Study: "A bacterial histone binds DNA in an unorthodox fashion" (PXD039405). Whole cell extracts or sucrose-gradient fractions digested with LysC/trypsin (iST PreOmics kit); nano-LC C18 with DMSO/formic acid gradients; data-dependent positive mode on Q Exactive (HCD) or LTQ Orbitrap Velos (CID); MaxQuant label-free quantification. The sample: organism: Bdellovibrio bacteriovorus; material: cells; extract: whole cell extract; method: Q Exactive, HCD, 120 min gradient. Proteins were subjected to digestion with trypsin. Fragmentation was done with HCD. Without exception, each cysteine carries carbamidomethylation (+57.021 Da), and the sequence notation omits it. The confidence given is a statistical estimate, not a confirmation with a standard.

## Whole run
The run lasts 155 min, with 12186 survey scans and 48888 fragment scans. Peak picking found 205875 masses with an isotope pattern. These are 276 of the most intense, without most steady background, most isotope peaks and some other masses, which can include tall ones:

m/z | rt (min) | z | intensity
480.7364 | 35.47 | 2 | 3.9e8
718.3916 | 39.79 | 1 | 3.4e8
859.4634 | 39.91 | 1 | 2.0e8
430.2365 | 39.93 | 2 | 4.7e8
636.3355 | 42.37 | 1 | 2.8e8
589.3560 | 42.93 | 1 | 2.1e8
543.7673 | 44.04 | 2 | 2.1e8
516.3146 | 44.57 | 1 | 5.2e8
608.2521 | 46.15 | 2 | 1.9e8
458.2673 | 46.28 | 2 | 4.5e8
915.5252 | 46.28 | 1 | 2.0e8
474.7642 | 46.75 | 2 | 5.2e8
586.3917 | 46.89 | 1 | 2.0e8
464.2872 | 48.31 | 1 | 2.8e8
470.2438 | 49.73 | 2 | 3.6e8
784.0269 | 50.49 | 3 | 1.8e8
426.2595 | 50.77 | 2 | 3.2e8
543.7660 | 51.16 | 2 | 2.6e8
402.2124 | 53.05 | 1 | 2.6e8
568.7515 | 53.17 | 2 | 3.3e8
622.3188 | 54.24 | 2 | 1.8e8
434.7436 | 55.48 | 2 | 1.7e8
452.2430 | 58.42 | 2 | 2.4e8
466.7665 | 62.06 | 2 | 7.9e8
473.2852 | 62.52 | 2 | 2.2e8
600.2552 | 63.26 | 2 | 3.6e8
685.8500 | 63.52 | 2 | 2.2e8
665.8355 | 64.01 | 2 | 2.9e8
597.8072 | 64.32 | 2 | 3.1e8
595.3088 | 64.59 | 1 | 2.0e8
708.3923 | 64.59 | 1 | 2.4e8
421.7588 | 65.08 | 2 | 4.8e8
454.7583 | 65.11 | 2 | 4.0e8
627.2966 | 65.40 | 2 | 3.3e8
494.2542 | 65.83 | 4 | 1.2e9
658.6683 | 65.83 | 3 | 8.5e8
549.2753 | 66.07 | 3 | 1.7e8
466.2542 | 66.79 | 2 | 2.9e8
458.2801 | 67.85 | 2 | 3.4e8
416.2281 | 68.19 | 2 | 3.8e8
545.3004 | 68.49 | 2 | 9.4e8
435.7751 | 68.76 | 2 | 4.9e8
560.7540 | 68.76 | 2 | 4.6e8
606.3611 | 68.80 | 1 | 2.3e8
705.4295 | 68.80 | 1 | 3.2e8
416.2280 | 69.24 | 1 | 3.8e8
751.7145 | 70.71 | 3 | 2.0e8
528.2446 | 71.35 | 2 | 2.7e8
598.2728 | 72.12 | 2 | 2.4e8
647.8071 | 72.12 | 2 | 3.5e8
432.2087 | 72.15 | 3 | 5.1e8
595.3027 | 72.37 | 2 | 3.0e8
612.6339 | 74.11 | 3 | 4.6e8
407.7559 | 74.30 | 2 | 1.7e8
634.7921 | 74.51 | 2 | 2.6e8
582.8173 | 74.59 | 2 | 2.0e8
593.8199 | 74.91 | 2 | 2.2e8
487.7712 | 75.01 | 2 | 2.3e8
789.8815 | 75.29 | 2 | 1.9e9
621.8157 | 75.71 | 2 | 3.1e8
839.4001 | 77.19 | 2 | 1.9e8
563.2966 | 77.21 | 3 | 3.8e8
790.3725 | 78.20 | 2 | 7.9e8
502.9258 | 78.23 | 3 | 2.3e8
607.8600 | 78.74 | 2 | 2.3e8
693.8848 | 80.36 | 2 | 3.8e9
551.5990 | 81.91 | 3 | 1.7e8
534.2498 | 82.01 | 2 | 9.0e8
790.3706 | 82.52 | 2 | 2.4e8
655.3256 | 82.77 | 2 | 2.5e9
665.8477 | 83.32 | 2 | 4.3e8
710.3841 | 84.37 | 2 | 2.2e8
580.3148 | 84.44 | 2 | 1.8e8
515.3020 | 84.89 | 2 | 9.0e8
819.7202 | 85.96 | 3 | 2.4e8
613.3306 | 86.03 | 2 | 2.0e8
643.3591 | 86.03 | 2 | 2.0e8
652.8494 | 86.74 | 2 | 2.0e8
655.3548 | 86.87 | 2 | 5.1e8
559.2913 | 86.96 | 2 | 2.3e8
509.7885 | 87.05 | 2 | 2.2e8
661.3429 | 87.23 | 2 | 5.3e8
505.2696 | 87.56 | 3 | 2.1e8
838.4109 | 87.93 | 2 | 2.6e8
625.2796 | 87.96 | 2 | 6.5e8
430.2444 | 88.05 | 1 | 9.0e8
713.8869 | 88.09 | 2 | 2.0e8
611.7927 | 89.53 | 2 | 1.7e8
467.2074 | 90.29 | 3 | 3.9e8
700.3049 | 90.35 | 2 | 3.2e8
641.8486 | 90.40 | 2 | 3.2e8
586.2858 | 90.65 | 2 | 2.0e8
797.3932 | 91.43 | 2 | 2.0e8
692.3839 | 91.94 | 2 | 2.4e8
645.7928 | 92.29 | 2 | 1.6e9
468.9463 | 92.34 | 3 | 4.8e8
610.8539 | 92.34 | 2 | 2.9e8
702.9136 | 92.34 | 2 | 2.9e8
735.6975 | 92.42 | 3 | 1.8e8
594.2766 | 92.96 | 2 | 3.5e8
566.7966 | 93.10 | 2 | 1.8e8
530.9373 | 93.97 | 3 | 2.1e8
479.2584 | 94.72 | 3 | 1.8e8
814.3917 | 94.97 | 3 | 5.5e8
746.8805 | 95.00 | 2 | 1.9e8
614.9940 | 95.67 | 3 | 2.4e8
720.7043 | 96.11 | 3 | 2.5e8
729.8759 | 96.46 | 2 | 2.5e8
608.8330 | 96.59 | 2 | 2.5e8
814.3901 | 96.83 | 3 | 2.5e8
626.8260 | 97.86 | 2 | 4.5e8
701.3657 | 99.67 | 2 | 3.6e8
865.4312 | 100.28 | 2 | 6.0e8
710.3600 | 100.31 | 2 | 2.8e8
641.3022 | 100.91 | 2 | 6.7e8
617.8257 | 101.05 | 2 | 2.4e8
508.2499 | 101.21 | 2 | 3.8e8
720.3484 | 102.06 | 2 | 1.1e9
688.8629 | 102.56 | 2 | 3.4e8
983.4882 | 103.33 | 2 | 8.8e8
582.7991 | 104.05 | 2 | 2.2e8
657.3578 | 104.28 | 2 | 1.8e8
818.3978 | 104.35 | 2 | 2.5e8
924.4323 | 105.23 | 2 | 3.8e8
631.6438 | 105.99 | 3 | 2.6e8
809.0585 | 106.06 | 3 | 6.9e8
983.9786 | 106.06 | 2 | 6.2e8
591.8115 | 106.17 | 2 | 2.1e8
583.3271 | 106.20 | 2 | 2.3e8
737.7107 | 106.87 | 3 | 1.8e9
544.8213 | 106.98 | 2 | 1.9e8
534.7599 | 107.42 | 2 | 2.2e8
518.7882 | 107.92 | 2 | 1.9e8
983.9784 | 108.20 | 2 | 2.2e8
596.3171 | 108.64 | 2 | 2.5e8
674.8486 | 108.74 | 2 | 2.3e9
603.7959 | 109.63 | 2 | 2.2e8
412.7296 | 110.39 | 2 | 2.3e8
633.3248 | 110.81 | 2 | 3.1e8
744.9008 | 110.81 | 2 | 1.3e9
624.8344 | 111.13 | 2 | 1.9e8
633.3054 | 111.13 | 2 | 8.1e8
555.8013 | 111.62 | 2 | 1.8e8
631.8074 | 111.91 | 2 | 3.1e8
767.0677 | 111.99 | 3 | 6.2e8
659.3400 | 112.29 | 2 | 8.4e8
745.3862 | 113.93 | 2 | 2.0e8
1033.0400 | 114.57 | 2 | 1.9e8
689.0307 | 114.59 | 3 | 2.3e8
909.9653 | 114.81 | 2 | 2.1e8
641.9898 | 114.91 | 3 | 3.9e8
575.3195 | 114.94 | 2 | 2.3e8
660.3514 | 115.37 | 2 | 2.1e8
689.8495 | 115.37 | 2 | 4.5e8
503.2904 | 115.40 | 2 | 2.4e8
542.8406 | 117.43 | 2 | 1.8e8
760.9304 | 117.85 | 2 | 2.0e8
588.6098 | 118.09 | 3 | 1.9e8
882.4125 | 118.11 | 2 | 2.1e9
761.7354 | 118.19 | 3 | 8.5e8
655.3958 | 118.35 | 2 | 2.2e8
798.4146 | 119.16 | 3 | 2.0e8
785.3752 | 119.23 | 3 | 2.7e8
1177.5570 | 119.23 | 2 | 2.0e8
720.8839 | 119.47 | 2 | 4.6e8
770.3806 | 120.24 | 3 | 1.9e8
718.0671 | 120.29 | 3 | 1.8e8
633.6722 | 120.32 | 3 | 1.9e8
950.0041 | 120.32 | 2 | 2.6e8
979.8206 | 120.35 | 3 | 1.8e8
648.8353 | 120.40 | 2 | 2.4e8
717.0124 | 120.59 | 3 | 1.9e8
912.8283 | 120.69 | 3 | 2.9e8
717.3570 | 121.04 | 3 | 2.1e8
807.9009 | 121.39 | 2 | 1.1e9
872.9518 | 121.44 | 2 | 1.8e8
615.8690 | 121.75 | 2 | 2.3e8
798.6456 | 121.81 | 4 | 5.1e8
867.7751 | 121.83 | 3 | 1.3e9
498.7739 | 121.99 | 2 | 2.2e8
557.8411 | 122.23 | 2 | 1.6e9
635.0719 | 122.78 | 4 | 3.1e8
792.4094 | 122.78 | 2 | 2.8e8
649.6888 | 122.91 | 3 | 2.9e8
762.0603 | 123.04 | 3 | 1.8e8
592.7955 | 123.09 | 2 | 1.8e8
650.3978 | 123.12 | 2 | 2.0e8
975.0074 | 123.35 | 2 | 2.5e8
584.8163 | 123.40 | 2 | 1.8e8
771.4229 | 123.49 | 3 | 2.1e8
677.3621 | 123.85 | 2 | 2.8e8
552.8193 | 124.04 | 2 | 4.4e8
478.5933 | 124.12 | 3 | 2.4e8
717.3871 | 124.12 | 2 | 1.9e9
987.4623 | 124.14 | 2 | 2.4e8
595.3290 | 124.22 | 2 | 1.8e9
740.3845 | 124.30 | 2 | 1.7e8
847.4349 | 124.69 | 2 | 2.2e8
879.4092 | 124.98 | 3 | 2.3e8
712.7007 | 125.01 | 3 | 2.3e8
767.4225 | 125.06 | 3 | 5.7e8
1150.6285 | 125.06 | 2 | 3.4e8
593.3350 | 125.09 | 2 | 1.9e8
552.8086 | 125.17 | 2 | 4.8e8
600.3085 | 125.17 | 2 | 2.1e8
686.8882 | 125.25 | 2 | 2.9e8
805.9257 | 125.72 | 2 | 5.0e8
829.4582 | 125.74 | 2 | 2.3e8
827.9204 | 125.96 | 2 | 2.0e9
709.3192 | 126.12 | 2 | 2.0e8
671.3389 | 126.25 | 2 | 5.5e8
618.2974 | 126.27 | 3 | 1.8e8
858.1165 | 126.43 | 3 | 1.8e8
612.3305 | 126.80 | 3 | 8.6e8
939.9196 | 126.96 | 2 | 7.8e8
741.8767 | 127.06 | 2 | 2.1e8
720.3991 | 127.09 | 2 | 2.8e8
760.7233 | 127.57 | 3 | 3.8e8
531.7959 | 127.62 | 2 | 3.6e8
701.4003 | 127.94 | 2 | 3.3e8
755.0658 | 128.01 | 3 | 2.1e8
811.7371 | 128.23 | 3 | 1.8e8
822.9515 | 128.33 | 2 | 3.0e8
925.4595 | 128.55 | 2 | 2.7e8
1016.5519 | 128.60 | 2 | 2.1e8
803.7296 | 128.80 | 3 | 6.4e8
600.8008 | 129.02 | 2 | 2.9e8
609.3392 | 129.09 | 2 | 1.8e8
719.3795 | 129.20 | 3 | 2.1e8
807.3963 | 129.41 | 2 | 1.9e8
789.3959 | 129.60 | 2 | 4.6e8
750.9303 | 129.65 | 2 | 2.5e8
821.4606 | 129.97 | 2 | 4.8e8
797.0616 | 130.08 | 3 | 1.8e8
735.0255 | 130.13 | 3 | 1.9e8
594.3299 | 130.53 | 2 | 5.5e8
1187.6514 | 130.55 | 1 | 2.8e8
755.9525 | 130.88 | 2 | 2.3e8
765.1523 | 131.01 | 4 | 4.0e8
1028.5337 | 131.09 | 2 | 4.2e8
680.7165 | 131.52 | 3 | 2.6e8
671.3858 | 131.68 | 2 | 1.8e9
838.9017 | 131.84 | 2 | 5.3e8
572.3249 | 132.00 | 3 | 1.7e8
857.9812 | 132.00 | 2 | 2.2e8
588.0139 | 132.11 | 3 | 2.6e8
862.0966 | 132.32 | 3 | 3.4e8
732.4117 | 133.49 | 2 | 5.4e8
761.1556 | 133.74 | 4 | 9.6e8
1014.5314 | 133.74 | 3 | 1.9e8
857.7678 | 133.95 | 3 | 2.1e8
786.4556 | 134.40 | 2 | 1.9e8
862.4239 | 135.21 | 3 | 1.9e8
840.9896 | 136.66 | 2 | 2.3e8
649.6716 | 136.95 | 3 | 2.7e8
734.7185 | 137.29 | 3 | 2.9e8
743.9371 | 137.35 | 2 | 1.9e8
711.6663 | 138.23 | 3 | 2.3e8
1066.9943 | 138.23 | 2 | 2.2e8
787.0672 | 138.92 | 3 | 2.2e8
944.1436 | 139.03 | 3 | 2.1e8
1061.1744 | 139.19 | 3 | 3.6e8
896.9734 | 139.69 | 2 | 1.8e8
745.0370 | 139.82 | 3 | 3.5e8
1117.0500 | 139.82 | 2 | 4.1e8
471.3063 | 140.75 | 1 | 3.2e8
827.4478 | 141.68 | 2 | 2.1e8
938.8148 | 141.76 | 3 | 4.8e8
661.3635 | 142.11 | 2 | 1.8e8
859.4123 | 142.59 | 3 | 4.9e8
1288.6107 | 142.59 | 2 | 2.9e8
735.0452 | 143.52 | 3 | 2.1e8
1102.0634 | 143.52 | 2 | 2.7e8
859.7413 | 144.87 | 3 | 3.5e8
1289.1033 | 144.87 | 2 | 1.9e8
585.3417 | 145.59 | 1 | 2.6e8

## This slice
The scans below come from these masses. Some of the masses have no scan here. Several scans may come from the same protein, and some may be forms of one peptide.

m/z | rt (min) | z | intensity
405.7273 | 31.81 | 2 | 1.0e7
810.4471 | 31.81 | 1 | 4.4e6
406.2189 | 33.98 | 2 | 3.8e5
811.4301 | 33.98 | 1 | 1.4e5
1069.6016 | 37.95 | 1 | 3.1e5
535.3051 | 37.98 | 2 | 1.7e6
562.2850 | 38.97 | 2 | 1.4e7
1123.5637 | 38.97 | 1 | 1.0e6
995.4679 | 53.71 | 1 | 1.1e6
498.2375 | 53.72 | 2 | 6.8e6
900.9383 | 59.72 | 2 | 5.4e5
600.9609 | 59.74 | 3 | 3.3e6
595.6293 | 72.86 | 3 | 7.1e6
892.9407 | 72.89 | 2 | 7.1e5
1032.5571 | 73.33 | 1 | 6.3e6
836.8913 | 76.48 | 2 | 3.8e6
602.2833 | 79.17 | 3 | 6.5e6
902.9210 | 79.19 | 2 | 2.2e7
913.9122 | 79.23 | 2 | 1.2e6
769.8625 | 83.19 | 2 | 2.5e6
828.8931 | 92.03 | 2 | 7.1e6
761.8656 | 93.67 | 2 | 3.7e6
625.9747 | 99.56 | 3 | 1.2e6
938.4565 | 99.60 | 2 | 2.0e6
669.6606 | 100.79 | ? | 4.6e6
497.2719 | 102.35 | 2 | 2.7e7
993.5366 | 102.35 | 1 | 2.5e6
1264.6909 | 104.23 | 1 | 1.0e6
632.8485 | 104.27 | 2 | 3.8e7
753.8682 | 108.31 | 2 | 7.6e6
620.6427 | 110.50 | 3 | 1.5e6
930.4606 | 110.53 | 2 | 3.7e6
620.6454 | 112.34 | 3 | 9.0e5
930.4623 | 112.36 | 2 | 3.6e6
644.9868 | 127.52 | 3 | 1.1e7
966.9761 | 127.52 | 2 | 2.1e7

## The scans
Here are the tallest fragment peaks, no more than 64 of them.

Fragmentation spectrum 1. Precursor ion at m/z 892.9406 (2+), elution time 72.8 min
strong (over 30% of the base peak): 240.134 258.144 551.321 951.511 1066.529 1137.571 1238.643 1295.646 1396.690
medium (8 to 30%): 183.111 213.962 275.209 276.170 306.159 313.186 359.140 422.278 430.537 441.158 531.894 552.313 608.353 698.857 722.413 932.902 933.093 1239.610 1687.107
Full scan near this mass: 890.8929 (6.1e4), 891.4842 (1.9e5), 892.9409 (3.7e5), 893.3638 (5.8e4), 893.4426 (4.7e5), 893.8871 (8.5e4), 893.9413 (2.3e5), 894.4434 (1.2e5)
Peak identities: y13 1396.690, y12 1295.646, b3-H2O 240.134, y9 1066.529, b3 258.144, y4 551.321, y8 951.511, y11 1238.643, y10 1137.571, y3 422.278, y13 2+ 698.857, internal FK 276.170, y2 275.209, b2-H2O 183.111
Putative peptide: LSGMTGTADTEAVEFKK
Match probability: 0.99

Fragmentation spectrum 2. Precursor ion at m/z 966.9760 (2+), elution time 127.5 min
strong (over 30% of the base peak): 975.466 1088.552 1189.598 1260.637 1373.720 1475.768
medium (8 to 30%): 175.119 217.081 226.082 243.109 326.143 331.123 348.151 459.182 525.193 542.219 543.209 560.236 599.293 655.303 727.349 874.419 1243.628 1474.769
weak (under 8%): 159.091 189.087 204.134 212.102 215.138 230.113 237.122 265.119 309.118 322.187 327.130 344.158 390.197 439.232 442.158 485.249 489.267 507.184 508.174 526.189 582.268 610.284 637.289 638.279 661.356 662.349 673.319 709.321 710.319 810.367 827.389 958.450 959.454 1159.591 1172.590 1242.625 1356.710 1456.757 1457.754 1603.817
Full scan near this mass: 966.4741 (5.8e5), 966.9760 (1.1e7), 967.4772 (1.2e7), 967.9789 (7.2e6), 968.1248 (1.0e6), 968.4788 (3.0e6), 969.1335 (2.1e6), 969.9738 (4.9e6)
Peak identities: y10 1260.637, y9 1189.598, y7 975.466, y11 1373.720, y8 1088.552, y12 13C 1475.768, y12 1474.769, internal NQ 243.109, y6 874.419, y5 727.349, b2 217.081, b6-H2O 655.303, y4 599.293, b5-H2O 542.219, b5 560.236, internal NQT-H2O 326.143, y1 175.119, b3 331.123, y10-H2O 13C 1243.628, b5-NH3 543.209, b4 459.182, y10-H2O 1242.625, a2 189.087, internal NQT 344.158, y2 322.187, y5-NH3 710.319, b6 673.319, b4-NH3 442.158, y3 485.249, b8-H2O 827.389, y4-NH3 582.268, y12-NH3 1457.754, y12-H2O 1456.757, internal QT-H2O 212.102, internal TL 215.138, internal QT 230.113
Putative peptide: SENQTLATITFQNYFR
Match probability: 0.99

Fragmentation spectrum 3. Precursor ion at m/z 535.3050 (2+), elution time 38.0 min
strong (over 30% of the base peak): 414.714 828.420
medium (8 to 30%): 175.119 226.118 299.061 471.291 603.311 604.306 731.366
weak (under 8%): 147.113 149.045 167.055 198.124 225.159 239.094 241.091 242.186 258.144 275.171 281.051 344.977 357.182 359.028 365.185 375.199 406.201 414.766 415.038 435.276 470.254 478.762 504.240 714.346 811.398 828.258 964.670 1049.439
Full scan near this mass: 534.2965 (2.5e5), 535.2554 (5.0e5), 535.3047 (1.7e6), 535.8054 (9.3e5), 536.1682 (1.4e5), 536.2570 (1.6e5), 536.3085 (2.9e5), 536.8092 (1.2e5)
Peak identities: y7 828.420, y7 2+ 414.714, y5 603.311, y6 731.366, internal PQ 226.118, y1 175.119, y3 375.199, y7-NH3 2+ 406.201, y4 504.240, y8 2+ 478.762, b2 242.186, y6-NH3 714.346, internal PQ-CO 198.124, y7-NH3 811.398, b2-NH3 225.159, b5-NH3 2+ 275.171, y8-NH3 2+ 470.254
Putative peptide: IKPQVEAER
Match probability: 0.99

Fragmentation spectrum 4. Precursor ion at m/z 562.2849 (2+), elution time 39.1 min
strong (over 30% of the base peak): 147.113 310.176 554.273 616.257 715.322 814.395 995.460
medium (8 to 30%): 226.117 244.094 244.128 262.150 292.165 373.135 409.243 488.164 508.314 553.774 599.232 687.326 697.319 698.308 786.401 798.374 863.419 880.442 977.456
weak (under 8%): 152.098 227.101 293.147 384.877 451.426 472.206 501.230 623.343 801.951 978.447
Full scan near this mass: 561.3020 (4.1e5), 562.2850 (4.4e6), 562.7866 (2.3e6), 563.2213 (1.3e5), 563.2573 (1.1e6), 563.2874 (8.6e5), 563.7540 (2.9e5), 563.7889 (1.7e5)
Peak identities: y2 310.176, b6 715.322, y1 147.113, y8 995.460, b7 814.395, prec-NH3 2+ 13C 554.273, b5 616.257, prec-NH3 2+ 553.774, a6 687.326, y7 880.442, y2-H2O 292.165, y4 508.314, y7-NH3 863.419, y3 409.243, b5-NH3 599.232, internal DQED 488.164, b2 244.128, internal DQ 244.094, b6-H2O 697.319, a7 786.401, b8 977.456, internal DQE 373.135, b2-H2O 226.117, internal QEDV 472.206, y5 623.343, y8-NH3 978.447, b2-NH3 227.101, b4 501.230, y2-NH3 293.147
Putative peptide: KDQEDVVYK
Match probability: 0.99

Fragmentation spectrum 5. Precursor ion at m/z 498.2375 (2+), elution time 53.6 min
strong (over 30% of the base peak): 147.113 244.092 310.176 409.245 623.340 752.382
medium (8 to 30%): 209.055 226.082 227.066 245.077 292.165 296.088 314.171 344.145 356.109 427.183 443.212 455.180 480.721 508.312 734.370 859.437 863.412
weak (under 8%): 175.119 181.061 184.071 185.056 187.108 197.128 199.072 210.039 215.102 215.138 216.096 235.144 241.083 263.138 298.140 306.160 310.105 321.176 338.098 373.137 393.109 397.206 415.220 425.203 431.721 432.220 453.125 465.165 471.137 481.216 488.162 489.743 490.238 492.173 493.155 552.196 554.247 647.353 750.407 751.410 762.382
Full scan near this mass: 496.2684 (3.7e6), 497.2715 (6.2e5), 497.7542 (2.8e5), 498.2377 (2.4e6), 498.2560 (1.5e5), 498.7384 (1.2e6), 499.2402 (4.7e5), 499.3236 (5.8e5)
Against scan 4, the neutral mass is about 128.09 Da lighter. Recurring here: that scan's y1, y2, y3, y4 and y5. Moved by the same mass: scan 4's b4 to 373.137 (b3 here), b5 to 488.162 (b4 here).
Peak identities: y2 310.176, y6 752.382, y3 409.245, y1 147.113, y5 623.340, b2 244.092, internal EDV 344.145, b2-NH3 227.066, y4 508.312, y7-NH3 863.412, internal EDVV 443.212, y2-H2O 292.165, b2-H2O 226.082, internal DVV 314.171, b3-NH3 356.109, y6-H2O 734.370, internal ED 245.077, b4 488.162, internal DV 215.102, y7-H2O 2+ 431.721, b4-NH3 471.137, internal VY-CO 235.144, internal DV-CO 187.108, internal VY 263.138, a2 216.096, b3 373.137
Putative peptide: DQEDVVYK
Match probability: 0.99

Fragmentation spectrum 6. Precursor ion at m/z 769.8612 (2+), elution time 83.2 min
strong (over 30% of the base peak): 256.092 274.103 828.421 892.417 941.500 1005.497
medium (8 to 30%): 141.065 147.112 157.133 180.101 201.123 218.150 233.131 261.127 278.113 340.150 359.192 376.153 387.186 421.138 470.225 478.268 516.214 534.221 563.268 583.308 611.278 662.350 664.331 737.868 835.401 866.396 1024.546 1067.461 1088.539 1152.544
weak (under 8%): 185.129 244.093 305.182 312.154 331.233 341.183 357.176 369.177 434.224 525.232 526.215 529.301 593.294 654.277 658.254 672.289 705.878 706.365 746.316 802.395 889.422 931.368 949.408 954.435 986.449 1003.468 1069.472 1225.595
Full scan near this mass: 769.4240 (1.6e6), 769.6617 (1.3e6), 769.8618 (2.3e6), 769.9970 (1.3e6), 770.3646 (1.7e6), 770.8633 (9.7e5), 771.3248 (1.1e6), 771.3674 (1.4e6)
Peak identities: y9 892.417, y10 1005.497, y9-CH4SO 828.421, b3-H2O 256.092, b3 274.103, y10-CH4SO 941.500, y11-CH4SO 1088.539, b5 534.221, y11 1152.544, y8 835.401, a4 359.192, internal IM(ox) 261.127, b6-CH4SO 583.308, internal DIM(ox) 376.153, internal IM(ox)-CO 233.131, y1 147.112, y2-NH3 201.123, b5-CH4SO 470.225, b4 387.186, internal LA-CO 157.133, y4 478.268, b2-H2O 141.065, b5-H2O 516.214, y6 664.331, y2 218.150, y5 593.294, y3 331.233, b4-H2O 369.177, internal LA 185.129
Putative peptide: GTDIM(ox)LGGNADM(ox)LAK
Match probability: 0.99
Likely co-fragmented peptide: QDIADEYNYQNSGM(ox)VEEGTK (3+), giving b2 244.093, y3 305.182, b3 357.176, y4 434.224, y5 563.268, y10 1067.461

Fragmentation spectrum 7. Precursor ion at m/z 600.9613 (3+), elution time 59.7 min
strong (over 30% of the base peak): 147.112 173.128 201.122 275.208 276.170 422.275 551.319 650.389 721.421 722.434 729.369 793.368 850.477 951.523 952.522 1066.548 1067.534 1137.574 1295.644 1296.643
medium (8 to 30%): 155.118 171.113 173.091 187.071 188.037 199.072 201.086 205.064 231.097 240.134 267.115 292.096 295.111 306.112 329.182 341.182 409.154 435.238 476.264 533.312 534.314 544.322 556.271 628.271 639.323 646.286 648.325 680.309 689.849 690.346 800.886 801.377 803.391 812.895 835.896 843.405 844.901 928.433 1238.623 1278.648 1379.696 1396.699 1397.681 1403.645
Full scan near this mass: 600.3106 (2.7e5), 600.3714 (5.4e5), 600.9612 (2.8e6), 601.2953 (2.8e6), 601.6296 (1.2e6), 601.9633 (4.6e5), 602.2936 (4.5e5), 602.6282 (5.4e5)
Compared with scan 1, this peptide measures about 16.00 Da heavier. The peaks in common include that scan's y3, y4, y8, y9, y10, y11, y12 and y13.
Peak identities: y6 721.421, y4 551.319, a2 173.128, y3 422.275, y10 1137.574, y9 1066.548, y5 650.389, y7 850.477, b2 201.122, y8 13C 952.522, y8 951.523, y12 13C 1296.643, y1 147.112, y2 275.208, internal FK 276.170, y12 1295.644, y13-NH3 2+ 690.346, internal GM(ox) 205.064, y12 2+ 648.325, b7-H2O 646.286, internal GM(ox)T 306.112, y13-H2O 2+ 689.849, internal SGM(ox) 292.096, y8 2+ 476.264, b3-H2O 240.134, y11 1238.623, internal EA 201.086, y16-NH3 2+ 835.896, y4-H2O 533.312, y12-H2O 2+ 639.323, internal AV 171.113, b4-CH4SO 341.182, internal TA 173.091, internal TE 231.097, y15 2+ 800.886, y13 1396.699, internal AD 187.071, y13-NH3 1379.696
Putative peptide: LSGM(ox)TGTADTEAVEFKK
Match probability: 0.99

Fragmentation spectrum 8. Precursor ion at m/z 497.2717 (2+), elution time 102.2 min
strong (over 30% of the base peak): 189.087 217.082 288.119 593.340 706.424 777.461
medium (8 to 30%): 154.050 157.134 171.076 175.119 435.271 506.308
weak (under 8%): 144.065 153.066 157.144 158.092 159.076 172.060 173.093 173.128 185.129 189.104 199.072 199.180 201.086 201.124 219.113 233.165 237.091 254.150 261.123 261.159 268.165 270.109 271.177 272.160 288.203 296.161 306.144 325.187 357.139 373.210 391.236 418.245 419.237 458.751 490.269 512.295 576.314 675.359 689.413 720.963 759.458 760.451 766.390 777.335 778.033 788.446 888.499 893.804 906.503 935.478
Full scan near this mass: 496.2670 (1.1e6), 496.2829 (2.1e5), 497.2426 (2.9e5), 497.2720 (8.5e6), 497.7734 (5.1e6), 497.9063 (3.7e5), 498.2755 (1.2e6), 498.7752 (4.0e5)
Peak identities: y5 593.340, y7 777.461, b2 217.082, a2 189.087, y6 706.424, b3 288.119, y4 506.308, y1 175.119, y3 435.271, internal AL-CO 157.134, internal SAF 306.144, internal FL-CO 233.165, y2-NH3 271.177, b3-H2O 270.109, y2 288.203, y3-NH3 418.245, internal FL 261.159, internal LS 201.124, internal AL 185.129, y7-H2O 759.458, b2-H2O 199.072, y5-NH3 576.314, internal ALS-H2O 254.150, y8-H2O 888.499, internal LS-CO 173.128, y1-NH3 158.092, y8 906.503, internal EA 201.086, internal AF 219.113, internal ALS 272.160, internal EA-CO 173.093, internal SA 159.076
Putative peptide: SEALSAFLR
Match probability: 0.99

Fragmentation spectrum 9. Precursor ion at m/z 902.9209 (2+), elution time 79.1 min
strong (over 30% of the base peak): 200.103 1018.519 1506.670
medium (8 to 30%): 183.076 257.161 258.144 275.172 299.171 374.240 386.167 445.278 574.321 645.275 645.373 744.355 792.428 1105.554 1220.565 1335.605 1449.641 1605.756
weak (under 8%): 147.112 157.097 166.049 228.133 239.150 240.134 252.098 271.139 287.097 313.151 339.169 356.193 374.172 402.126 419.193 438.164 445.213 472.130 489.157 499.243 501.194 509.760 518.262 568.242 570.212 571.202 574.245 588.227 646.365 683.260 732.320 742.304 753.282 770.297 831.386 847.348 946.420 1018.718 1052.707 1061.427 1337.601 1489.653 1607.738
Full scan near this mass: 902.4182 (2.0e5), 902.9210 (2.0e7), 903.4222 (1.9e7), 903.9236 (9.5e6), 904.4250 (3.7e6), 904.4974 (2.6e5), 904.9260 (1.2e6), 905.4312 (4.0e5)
Peak identities: b2 200.103, y9 1018.519, y14 1506.670, y10 1105.554, y4 445.278, b2-NH3 183.076, y2-NH3 258.144, y12 1335.605, y5 574.321, b3 299.171, y2 275.172, y7 792.428, y3 374.240, internal VGND 386.167, y2-H2O 257.161, y13 1449.641, internal VGN 271.139, b6-NH3 568.242, y14-NH3 1489.653, internal QV 228.133, b4-NH3 339.169, internal FAEA 419.193, internal PEF 374.172, y1 147.112, internal GND 287.097, b8-NH3 770.297, internal VG 157.097, b7-NH3 683.260, b4 356.193, internal GNDD 402.126, y9 2+ 509.760
Putative peptide: AQVGNDDSPEFAEAVQK
Match probability: 0.99

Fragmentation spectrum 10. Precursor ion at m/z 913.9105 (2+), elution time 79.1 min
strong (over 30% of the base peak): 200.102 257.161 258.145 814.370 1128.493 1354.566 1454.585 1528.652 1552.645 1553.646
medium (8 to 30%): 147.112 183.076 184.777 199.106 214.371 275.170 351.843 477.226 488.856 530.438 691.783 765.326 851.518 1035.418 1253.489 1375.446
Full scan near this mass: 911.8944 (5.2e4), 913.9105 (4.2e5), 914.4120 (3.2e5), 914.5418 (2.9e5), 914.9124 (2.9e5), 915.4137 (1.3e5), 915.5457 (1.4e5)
Peak identities: b2 200.102, b15 1552.645, y2-NH3 258.145, y2-H2O 257.161, y13-NH3 1454.585, y15 2+ 814.370, y14 1528.652, b12 1253.489, y2 275.170, b2-NH3 183.076, y1 147.112
Putative peptide: AQVGNDDSPEFAEAVQK + a sodium ion in place of a proton (+21.982 Da) (site open)
Match probability: 0.40

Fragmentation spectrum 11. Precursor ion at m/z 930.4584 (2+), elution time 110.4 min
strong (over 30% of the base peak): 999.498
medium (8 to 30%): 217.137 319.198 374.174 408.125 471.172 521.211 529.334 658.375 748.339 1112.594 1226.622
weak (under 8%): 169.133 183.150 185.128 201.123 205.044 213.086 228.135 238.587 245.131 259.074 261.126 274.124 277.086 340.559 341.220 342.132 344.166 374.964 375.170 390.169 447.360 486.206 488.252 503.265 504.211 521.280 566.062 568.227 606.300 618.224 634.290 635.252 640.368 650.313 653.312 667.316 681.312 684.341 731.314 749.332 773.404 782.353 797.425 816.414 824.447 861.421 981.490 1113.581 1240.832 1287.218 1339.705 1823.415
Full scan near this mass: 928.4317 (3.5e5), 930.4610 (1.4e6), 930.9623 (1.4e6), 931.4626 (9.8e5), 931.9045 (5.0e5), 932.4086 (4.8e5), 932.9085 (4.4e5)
Peak identities: y9 999.498, y5 529.334, y11 1226.622, y10 1112.594, internal PEDE 471.172, internal MEM(ox) 408.125, y6 658.375, b4 521.211, a2 217.137, b6 748.339, b3 374.174, y3 319.198, b2 245.131, internal EM(ox) 277.086, y12 1339.705, y7 773.404, b7 861.421, internal LN 228.135, b7-CH4SO 797.425, b6-CH4SO 684.341, internal PEDEPI 681.312, internal EM(ox)L 390.169, a5 606.300, internal M(ox)LNI 488.252, internal EM(ox)-H2O 259.074, y9-H2O 981.490, b6-NH3 731.314, y2-NH3 201.123, internal M(ox)LN 375.170, y6-H2O 640.368, internal PEDEP 568.227, internal EM(ox)LN 504.211, internal PED 342.132, internal M(ox)L 261.126, b5 634.290, internal LNI 341.220
Putative peptide: IMEM(ox)LNIPEDEPITAK
Match probability: 0.85
Alternative assignments: IM(ox)EMLNIPEDEPITAK (confidence 0.10)
Localization is not certain.

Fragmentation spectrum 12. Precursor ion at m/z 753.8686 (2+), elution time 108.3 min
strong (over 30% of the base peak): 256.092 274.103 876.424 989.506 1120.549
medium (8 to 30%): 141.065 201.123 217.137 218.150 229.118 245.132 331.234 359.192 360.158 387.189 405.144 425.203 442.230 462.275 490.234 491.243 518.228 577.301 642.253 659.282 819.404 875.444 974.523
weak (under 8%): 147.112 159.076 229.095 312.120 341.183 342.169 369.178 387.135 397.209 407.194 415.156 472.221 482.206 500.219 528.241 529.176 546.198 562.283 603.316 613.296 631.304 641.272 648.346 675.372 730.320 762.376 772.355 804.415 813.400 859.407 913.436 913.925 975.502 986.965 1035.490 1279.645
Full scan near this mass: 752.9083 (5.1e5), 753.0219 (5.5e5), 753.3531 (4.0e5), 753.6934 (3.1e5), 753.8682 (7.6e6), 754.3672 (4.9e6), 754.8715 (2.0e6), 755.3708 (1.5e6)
Against scan 6, this peptide measures about 31.99 Da lighter. The peaks in common include that scan's b3, b4, y1, y2 and y3. Moved by the same mass: that scan's y11 to 1120.549.
Peak identities: y9 876.424, y10 989.506, b3 274.103, b3-H2O 256.092, y11 1120.549, b4 387.189, y2-NH3 201.123, a4 359.192, b5 518.228, y8 819.404, internal IM-CO 217.137, internal IM 245.132, y4 462.275, b2-H2O 141.065, y2 218.150, y5 577.301, a5 490.234, y3 331.234, internal DIM 360.158, b4-H2O 369.178, b5-H2O 500.219, y1 147.112, b6-H2O 613.296, y7 762.376, b2 159.076, internal GGN 229.095
Putative peptide: GTDIMLGGNADMLAK
Match probability: 0.99
Likely co-fragmented peptide: VEGTFVAELAGASEK (2+), giving b2 229.118, y5 491.243, y6 562.283, y7 675.372, y8 804.415, y9 875.444, y13 1279.645

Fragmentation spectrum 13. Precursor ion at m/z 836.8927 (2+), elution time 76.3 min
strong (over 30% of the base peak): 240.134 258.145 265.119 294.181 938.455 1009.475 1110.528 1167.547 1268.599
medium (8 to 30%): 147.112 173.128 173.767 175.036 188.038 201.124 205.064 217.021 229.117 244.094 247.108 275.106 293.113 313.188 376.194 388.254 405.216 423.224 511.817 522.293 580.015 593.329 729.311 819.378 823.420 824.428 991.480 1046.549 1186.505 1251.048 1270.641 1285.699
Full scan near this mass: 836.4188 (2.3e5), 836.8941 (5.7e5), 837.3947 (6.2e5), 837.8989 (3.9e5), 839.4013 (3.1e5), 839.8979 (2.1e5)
Against scan 7, this peptide measures about 128.09 Da lighter. Shared peaks include that scan's b2 and y1. Moved by the same mass: scan 7's y3 to 294.181 (y2 here), y4 to 423.224 (y3 here), y5 to 522.293 (y4 here), y6 to 593.329 (y5 here), y8 to 823.420 (y7 here).
Peak identities: y9 1009.475, y11 1167.547, y12 1268.599, y2 294.181, y8 938.455, b3 258.145, b3-H2O 240.134, y10 1110.528, y3 423.224, y4 522.293, y7 823.420, y9-H2O 991.480, y1 147.112, y5 593.329, a2 173.128, y3-H2O 405.216, b2 201.124, internal GM(ox) 205.064, internal VE 229.117
Putative peptide: LSGM(ox)TGTADTEAVEFK
Match probability: 0.99

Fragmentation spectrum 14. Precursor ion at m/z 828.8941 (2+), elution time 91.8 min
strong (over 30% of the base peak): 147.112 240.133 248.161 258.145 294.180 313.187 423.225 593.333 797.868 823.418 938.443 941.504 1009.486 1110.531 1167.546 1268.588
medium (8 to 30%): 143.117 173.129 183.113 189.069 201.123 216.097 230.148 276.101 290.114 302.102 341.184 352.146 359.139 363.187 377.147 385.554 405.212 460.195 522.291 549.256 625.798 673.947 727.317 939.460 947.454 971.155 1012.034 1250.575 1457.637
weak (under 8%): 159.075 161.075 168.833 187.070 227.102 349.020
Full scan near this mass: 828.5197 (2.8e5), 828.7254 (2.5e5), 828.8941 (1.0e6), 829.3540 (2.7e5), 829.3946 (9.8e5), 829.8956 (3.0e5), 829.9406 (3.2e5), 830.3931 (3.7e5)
Against scan 13, this peptide measures about 16.00 Da lighter. The peaks in common include that scan's y4, y5, y7, y8, y9, y10, y11 and y12.
Peak identities: y11 1167.546, y12 1268.588, b3-H2O 240.133, b3 258.145, y9 1009.486, y8 938.443, y3 423.225, y5 593.333, y1 147.112, y10 1110.531, y7 823.418, y2 294.180, y12-H2O 1250.575, y3-H2O 405.212, b2 201.123, a2 173.129, y4 522.291, y12-H2O 2+ 625.798, internal SGMT 377.147, b2-H2O 183.113, internal GMT 290.114, internal SGM 276.101, internal GM 189.069, a3 230.148, internal GM-CO 161.075, internal AD 187.070, internal TG 159.075
Putative peptide: LSGMTGTADTEAVEFK
Match probability: 0.99

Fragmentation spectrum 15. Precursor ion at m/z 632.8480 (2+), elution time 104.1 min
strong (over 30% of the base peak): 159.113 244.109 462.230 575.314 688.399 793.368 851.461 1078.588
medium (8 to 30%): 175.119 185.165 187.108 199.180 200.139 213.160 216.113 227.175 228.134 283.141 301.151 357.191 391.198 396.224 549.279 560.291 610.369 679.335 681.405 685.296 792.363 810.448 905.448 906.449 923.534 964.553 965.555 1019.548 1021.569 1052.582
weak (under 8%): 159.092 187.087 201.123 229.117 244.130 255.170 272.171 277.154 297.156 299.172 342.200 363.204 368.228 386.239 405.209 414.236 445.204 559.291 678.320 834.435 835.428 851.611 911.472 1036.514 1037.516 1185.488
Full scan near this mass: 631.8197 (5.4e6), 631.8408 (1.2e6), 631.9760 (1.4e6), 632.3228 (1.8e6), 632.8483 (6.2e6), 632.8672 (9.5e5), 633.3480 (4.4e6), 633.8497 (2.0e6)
Peak identities: y10 1078.588, a2 159.113, y7 851.461, y6 688.399, y5 575.314, y4 462.230, y1 175.119, internal GGL 228.134, b2 187.108, internal II-CO 199.180, y9 1021.569, internal II 227.175, b5-H2O 396.224, b4-H2O 283.141, y8 13C 965.555, b4 301.151, y8 964.553, internal GGLY 391.198, a5 386.239, b6-H2O 559.291, b3 244.130, b5 414.236, y3 405.209, internal LY 277.154, y7-NH3 834.435, y4-NH3 445.204
Putative peptide: SVGGLYIIGTER
Match probability: 0.99
Likely co-fragmented peptide: IVELEAPQLPR (2+), giving b2 213.160, y2 272.171, b3 342.200, y5 610.369, y6 681.405, y7 810.448, y8 923.534

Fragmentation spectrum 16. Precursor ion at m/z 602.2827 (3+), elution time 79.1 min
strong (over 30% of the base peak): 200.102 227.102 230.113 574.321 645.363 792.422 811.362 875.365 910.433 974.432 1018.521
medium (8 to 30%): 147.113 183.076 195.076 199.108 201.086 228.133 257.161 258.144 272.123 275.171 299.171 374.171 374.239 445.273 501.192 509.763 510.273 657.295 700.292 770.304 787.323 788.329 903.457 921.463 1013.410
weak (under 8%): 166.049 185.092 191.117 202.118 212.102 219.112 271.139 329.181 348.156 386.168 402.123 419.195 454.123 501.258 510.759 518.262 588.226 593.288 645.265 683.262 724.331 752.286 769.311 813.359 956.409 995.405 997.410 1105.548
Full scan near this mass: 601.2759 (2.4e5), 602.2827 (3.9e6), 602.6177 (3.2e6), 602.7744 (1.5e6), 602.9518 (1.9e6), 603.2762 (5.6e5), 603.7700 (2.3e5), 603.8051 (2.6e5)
Same neutral mass as scan 9, in a different charge state and at about the same time. Recurring here: that scan's y2, y3, y4, y5, y7, y9, y9 2+ and y10.
Peak identities: b2 200.102, y6 645.363, y7 792.422, internal PE 227.102, y5 574.321, y9 1018.521, y4 445.273, y2-NH3 258.144, y2 275.171, y9 2+ 509.763, b2-NH3 183.076, y8 921.463, y1 147.113, internal PE-CO 199.108, b3 299.171, y3 374.239, b8-NH3 770.304, y2-H2O 257.161, b8 787.323, y8-H2O 903.457, internal AEA 272.123, internal AE 201.086, internal PEF 374.171, b7 700.292, internal QV 228.133, b10 1013.410, internal FAEA 419.195, internal VGN 271.139, internal GNDD 402.123, b8-H2O 769.311, internal FA-CO 191.117, b10-H2O 995.405, internal FA 219.112, internal VGND 386.168, internal EFA 348.156, internal SP 185.092, y9-NH3 2+ 501.258, y10 1105.548, b7-NH3 683.262
Putative peptide: AQVGNDDSPEFAEAVQK
Match probability: 0.99
Likely co-fragmented peptide: TQVSMFDM(ox)TK (2+), giving b2 230.113, b3 329.181, y5 657.295, y6 788.329, y7 875.365, y8 974.432

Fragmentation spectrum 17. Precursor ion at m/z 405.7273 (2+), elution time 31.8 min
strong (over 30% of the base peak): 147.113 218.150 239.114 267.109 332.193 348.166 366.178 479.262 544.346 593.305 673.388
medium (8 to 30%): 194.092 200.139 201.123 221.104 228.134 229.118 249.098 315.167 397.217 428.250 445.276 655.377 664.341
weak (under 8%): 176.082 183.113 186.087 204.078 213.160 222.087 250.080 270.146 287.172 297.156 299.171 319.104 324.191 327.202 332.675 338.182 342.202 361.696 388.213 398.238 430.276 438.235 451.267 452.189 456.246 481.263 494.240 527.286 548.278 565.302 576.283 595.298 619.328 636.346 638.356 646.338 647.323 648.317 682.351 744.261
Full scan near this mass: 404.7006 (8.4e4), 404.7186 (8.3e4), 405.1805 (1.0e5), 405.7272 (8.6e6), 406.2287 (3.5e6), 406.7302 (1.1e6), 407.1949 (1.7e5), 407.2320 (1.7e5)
Peak identities: b2 267.109, y6 673.388, b3 366.178, y5 544.346, b4 479.262, a2 239.114, b5 593.305, y1 147.113, b3-H2O 348.166, y2 218.150, y3 332.193, b2-H2O 249.098, y4 445.276, y3-NH3 315.167, b6 664.341, internal LN 228.134, internal EV 229.118, y2-NH3 201.123, y6-H2O 655.377, prec-NH3 2+ 397.217, y4-NH3 428.250, y2-H2O 200.139, a6 636.346, b5 2+ 297.156, internal VL 213.160, internal VLNA 398.238, b5-NH3 576.283, internal VLN 327.202, internal NA 186.087, a4 451.267, internal EVL-H2O 324.191, a3 338.182, internal EVL 342.202, internal EVLN 456.246, internal LNA 299.171, b6 2+ 332.675
Putative peptide: HEVLNAK
Match probability: 0.99

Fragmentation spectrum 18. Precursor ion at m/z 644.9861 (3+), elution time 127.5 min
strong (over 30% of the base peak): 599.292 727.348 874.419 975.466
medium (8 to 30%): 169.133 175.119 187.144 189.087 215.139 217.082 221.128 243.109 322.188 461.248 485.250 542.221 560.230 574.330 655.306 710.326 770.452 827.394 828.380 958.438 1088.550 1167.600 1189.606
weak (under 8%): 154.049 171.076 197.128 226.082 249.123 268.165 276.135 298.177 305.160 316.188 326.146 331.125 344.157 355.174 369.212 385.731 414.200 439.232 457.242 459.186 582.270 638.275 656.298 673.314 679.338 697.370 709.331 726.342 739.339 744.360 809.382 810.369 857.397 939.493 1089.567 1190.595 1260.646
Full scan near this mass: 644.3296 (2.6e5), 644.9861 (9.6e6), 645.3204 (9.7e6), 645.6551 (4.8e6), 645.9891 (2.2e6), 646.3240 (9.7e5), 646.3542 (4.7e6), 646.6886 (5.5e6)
The same neutral mass as scan 2, at another charge and at about the same time. The peaks in common include that scan's y3, y4, y5, y6, y7, y8, y9 and y10.
Peak identities: y7 975.466, y6 874.419, y5 727.348, y4 599.292, a2 189.087, y5-NH3 710.326, internal TL-CO 187.144, y1 175.119, internal NQ 243.109, b8-H2O 827.394, y3 485.250, internal TF-CO 221.128, b2 217.082, y2 322.188, y7-NH3 958.438, y8 1088.550, internal TL 215.139, b5 560.230, b8-NH3 828.380, b6-H2O 655.306, y9 1189.606, b5-H2O 542.221, b6 673.314, internal NQT-H2O 326.146, y2-NH3 305.160, internal FQ 276.135, b4 459.186, y10 1260.646, y4-NH3 582.270, internal NQT 344.157, internal TF 249.123, b3 331.125, internal TL-H2O 197.128, b7-H2O 726.342, y6-NH3 857.397, internal TIT 316.188, internal TIT-H2O 298.177, internal NQTL 457.242
Putative peptide: SENQTLATITFQNYFR
Match probability: 0.99

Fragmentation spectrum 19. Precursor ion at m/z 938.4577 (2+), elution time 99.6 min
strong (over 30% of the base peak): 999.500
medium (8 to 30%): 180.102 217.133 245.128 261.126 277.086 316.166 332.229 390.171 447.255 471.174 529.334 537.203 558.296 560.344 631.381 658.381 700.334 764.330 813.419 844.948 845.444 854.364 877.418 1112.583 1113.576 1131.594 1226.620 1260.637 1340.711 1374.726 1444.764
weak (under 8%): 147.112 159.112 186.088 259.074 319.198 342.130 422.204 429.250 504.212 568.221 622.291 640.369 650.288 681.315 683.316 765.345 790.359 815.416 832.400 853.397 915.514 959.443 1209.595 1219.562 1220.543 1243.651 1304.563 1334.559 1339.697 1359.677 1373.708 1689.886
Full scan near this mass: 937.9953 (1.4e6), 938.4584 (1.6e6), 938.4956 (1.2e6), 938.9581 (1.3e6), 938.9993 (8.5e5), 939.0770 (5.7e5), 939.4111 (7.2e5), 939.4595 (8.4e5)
Against scan 11, the neutral mass is about 16.00 Da heavier. Recurring here: that scan's y3, y5, y6, y9, y10, y11 and y12. Shifted by that mass: that scan's b2 to 261.126, b3 to 390.171, b4 to 537.203, b5 to 650.288, b6 to 764.330.
Peak identities: y9 999.500, y5 529.334, y11 1226.620, b4 537.203, b6 764.330, y6 658.381, y10 1112.583, internal PEDE 471.174, b7-CH4SO 813.419, b3 390.171, b2 261.126, b7 877.418, internal M(ox)E 277.086, b6-CH4SO 700.334, y3 319.198, y12 1339.697, b5 650.288, y6-H2O 640.369, y1 147.112, internal M(ox)E-H2O 259.074, internal EM(ox)LN 504.212, y11-NH3 1209.595, internal PED 342.130, a5 622.291, internal PEDEP 568.221
Putative peptide: IM(ox)EM(ox)LNIPEDEPITAK
Match probability: 0.99

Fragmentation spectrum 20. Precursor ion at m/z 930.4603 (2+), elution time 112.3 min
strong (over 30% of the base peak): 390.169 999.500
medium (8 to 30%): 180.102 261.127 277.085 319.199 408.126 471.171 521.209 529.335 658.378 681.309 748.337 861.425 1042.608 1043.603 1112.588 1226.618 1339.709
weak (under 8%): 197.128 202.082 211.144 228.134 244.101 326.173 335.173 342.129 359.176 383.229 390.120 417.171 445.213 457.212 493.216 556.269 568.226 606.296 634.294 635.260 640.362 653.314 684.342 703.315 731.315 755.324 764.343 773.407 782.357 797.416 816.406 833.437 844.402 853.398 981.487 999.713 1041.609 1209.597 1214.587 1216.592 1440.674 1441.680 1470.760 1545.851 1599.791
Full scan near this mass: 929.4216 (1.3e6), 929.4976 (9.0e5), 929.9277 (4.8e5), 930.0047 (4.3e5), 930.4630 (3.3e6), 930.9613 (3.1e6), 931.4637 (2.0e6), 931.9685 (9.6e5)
Same precursor as scan 11, but 2 min later. A modification may sit on another residue here, which would move the fragments between the two sites. Recurring here: that scan's y3, y5, y6, y7, y9, y10, y11 and y12.
Peak identities: y9 999.500, b3 390.169, y5 529.335, b4 521.209, y11 1226.618, b2 261.127, y10 1112.588, y12 1339.709, b6 748.337, y6 658.378, y3 319.199, internal PEDE 471.171, internal PEDEPI 681.309, internal M(ox)EM 408.126, internal M(ox)E 277.085, b7 861.425, y7 773.407, y14 1599.791, b5 634.294, b3-CH4SO 326.173, internal PED 342.129, b6-NH3 731.315, y9-H2O 981.487, a5 606.296, internal PEDEP 568.226, y6-H2O 640.362, b6-CH4SO 684.342, internal LN 228.134, b2-CH4SO 197.128, a4 493.216, b7-NH3 844.402, internal PITA 383.229, y13 1470.760, y11-NH3 1209.597, internal MLN 359.176, internal IP 211.144, b4-CH4SO 457.212
Putative peptide: IM(ox)EMLNIPEDEPITAK
Match probability: 0.99

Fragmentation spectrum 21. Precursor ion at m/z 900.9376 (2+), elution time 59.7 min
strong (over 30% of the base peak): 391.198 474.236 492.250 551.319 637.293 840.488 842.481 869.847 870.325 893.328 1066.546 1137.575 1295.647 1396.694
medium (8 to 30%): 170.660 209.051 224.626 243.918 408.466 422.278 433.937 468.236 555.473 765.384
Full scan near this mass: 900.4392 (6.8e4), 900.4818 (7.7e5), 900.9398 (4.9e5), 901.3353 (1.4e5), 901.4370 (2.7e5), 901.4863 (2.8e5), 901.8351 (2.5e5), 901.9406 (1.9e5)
Same neutral mass as scan 7, in a different charge state and at about the same time. The peaks in common include scan 7's y3, y4, y9, y10, y12 and y13.
Peak identities: y12 1295.647, y13 1396.694, y9 1066.546, y10 1137.575, y4 551.319, y3 422.278
Putative peptide: LSGM(ox)TGTADTEAVEFKK
Match probability: 0.90

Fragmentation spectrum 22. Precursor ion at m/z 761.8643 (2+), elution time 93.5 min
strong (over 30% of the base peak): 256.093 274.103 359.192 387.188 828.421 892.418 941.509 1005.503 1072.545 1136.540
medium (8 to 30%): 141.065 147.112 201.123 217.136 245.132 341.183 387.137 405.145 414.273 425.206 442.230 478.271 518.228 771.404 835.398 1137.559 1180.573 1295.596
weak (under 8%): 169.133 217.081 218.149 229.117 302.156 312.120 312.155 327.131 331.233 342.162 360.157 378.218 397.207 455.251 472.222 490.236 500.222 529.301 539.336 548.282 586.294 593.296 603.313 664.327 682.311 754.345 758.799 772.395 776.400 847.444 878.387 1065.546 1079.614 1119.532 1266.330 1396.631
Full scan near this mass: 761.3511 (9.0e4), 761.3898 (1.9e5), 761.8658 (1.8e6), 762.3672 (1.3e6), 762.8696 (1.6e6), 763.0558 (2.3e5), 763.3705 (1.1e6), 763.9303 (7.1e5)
Relative to scan 6, the neutral mass is about 15.99 Da lighter. The peaks in common include scan 6's y2, y3, y4, y5, y6, y8, y9 and y10. Shifted by that mass: scan 6's b5 to 518.228, y11 to 1136.540.
Peak identities: y9 892.418, y9-CH4SO 828.421, b3-H2O 256.093, y10 1005.503, b3 274.103, a4 359.192, y10-CH4SO 941.509, y11-CH4SO 1072.545, b4 387.188, y11 1136.540, y2-NH3 201.123, y8 835.398, b5 518.228, y1 147.112, internal IM-CO 217.136, y4 478.271, internal IM 245.132, y4-CH4SO 414.273, b2-H2O 141.065, internal DI 229.117, y2 218.149, y5 593.296, internal DIM 360.157, internal MLG 302.156, y5-CH4SO 529.301, y6 664.327, a5 490.236, b5-H2O 500.222, y3 331.233, internal TD 217.081
Putative peptide: GTDIMLGGNADM(ox)LAK
Match probability: 0.99

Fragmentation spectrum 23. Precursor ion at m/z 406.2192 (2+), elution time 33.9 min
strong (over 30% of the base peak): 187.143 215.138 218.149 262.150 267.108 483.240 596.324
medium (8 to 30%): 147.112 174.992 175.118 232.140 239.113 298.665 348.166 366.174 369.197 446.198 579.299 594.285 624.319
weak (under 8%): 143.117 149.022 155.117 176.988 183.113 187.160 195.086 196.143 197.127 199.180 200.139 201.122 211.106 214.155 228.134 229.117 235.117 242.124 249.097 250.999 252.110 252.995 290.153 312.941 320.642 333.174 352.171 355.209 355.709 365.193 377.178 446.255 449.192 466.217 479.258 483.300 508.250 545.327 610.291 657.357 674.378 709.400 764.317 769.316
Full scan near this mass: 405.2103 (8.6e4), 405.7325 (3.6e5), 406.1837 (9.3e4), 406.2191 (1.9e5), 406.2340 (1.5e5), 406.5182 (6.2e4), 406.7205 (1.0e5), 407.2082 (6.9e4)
Relative to scan 17, the neutral mass is about 0.98 Da heavier. The peaks in common include scan 17's b2, b3, b4, y1 and y2. Moved by the same mass: that scan's b5 to 594.285, y3 to 333.174, y4 to 446.255, y5 to 545.327, y6 to 674.378.
Peak identities: y2 218.149, b2 267.108, y1 147.112, b5 594.285, b3 366.174, b3-H2O 348.166, a2 239.113, b2-H2O 249.097, y5 545.327, y2-NH3 201.122, b4 479.258, y4 446.255, y3 333.174, y2-H2O 200.139, y6 674.378
Putative peptide: HEVLN(deam)AK
Match probability: 0.99

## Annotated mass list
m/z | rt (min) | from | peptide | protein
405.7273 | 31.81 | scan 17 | HEVLNAK | secA
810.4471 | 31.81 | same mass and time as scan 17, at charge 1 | HEVLNAK | secA
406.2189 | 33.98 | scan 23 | HEVLN(deam)AK | secA
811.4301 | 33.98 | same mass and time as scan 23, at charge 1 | HEVLN(deam)AK | secA
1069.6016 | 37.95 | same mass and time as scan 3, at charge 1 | IKPQVEAER | secA
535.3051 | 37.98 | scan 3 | IKPQVEAER | secA
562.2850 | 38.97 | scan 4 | KDQEDVVYK | secA
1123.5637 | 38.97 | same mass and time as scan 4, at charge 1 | KDQEDVVYK | secA
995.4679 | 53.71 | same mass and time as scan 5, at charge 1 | DQEDVVYK | secA
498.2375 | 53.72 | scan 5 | DQEDVVYK | secA
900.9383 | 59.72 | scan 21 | LSGM(ox)TGTADTEAVEFKK | secA
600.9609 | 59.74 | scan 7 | LSGM(ox)TGTADTEAVEFKK | secA
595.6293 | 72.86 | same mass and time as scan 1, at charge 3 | LSGMTGTADTEAVEFKK | secA
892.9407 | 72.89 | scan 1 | LSGMTGTADTEAVEFKK | secA
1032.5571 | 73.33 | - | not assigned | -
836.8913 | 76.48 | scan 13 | LSGM(ox)TGTADTEAVEFK | secA
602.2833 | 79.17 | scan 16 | AQVGNDDSPEFAEAVQK | secA
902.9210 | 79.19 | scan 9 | AQVGNDDSPEFAEAVQK | secA
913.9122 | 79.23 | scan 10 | AQVGNDDSPEFAEAVQK, carrying a sodium ion in place of a proton (+21.982 Da) at an undetermined site (only a guess) | secA, if the peptide is right
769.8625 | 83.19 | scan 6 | GTDIM(ox)LGGNADM(ox)LAK | secA
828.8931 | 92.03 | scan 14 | LSGMTGTADTEAVEFK | secA
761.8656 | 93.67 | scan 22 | GTDIMLGGNADM(ox)LAK | secA
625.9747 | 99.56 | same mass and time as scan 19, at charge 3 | IM(ox)EM(ox)LNIPEDEPITAK | secA
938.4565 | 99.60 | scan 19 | IM(ox)EM(ox)LNIPEDEPITAK | secA
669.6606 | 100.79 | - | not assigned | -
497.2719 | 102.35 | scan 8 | SEALSAFLR | secA
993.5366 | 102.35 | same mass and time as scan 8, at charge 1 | SEALSAFLR | secA
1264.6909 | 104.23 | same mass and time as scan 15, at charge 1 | SVGGLYIIGTER | secA
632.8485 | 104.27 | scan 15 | SVGGLYIIGTER | secA
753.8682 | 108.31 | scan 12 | GTDIMLGGNADMLAK | secA
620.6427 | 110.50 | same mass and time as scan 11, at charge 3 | IMEM(ox)LNIPEDEPITAK (site uncertain) | secA
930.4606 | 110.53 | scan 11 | IMEM(ox)LNIPEDEPITAK (site uncertain) | secA
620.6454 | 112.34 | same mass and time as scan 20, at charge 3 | IM(ox)EMLNIPEDEPITAK | secA
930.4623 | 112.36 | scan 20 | IM(ox)EMLNIPEDEPITAK | secA
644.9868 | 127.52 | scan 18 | SENQTLATITFQNYFR | secA
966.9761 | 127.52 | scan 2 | SENQTLATITFQNYFR | secA

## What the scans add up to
- Scans 1, 2, 3, 4, 5, 6, 7, 8, 9, 11, 12, 13, 14, 15, 16, 17, 18, 19, 20, 21, 22 and 23: 12 peptides of Protein translocase subunit SecA (secA, Q6MR29). These scans cover residues 349-364, 369-385, 403-411, 444-452, 458-464, 492-532, 537-548 and 593-608 of its 889 residues. Scan 10 may belong here too.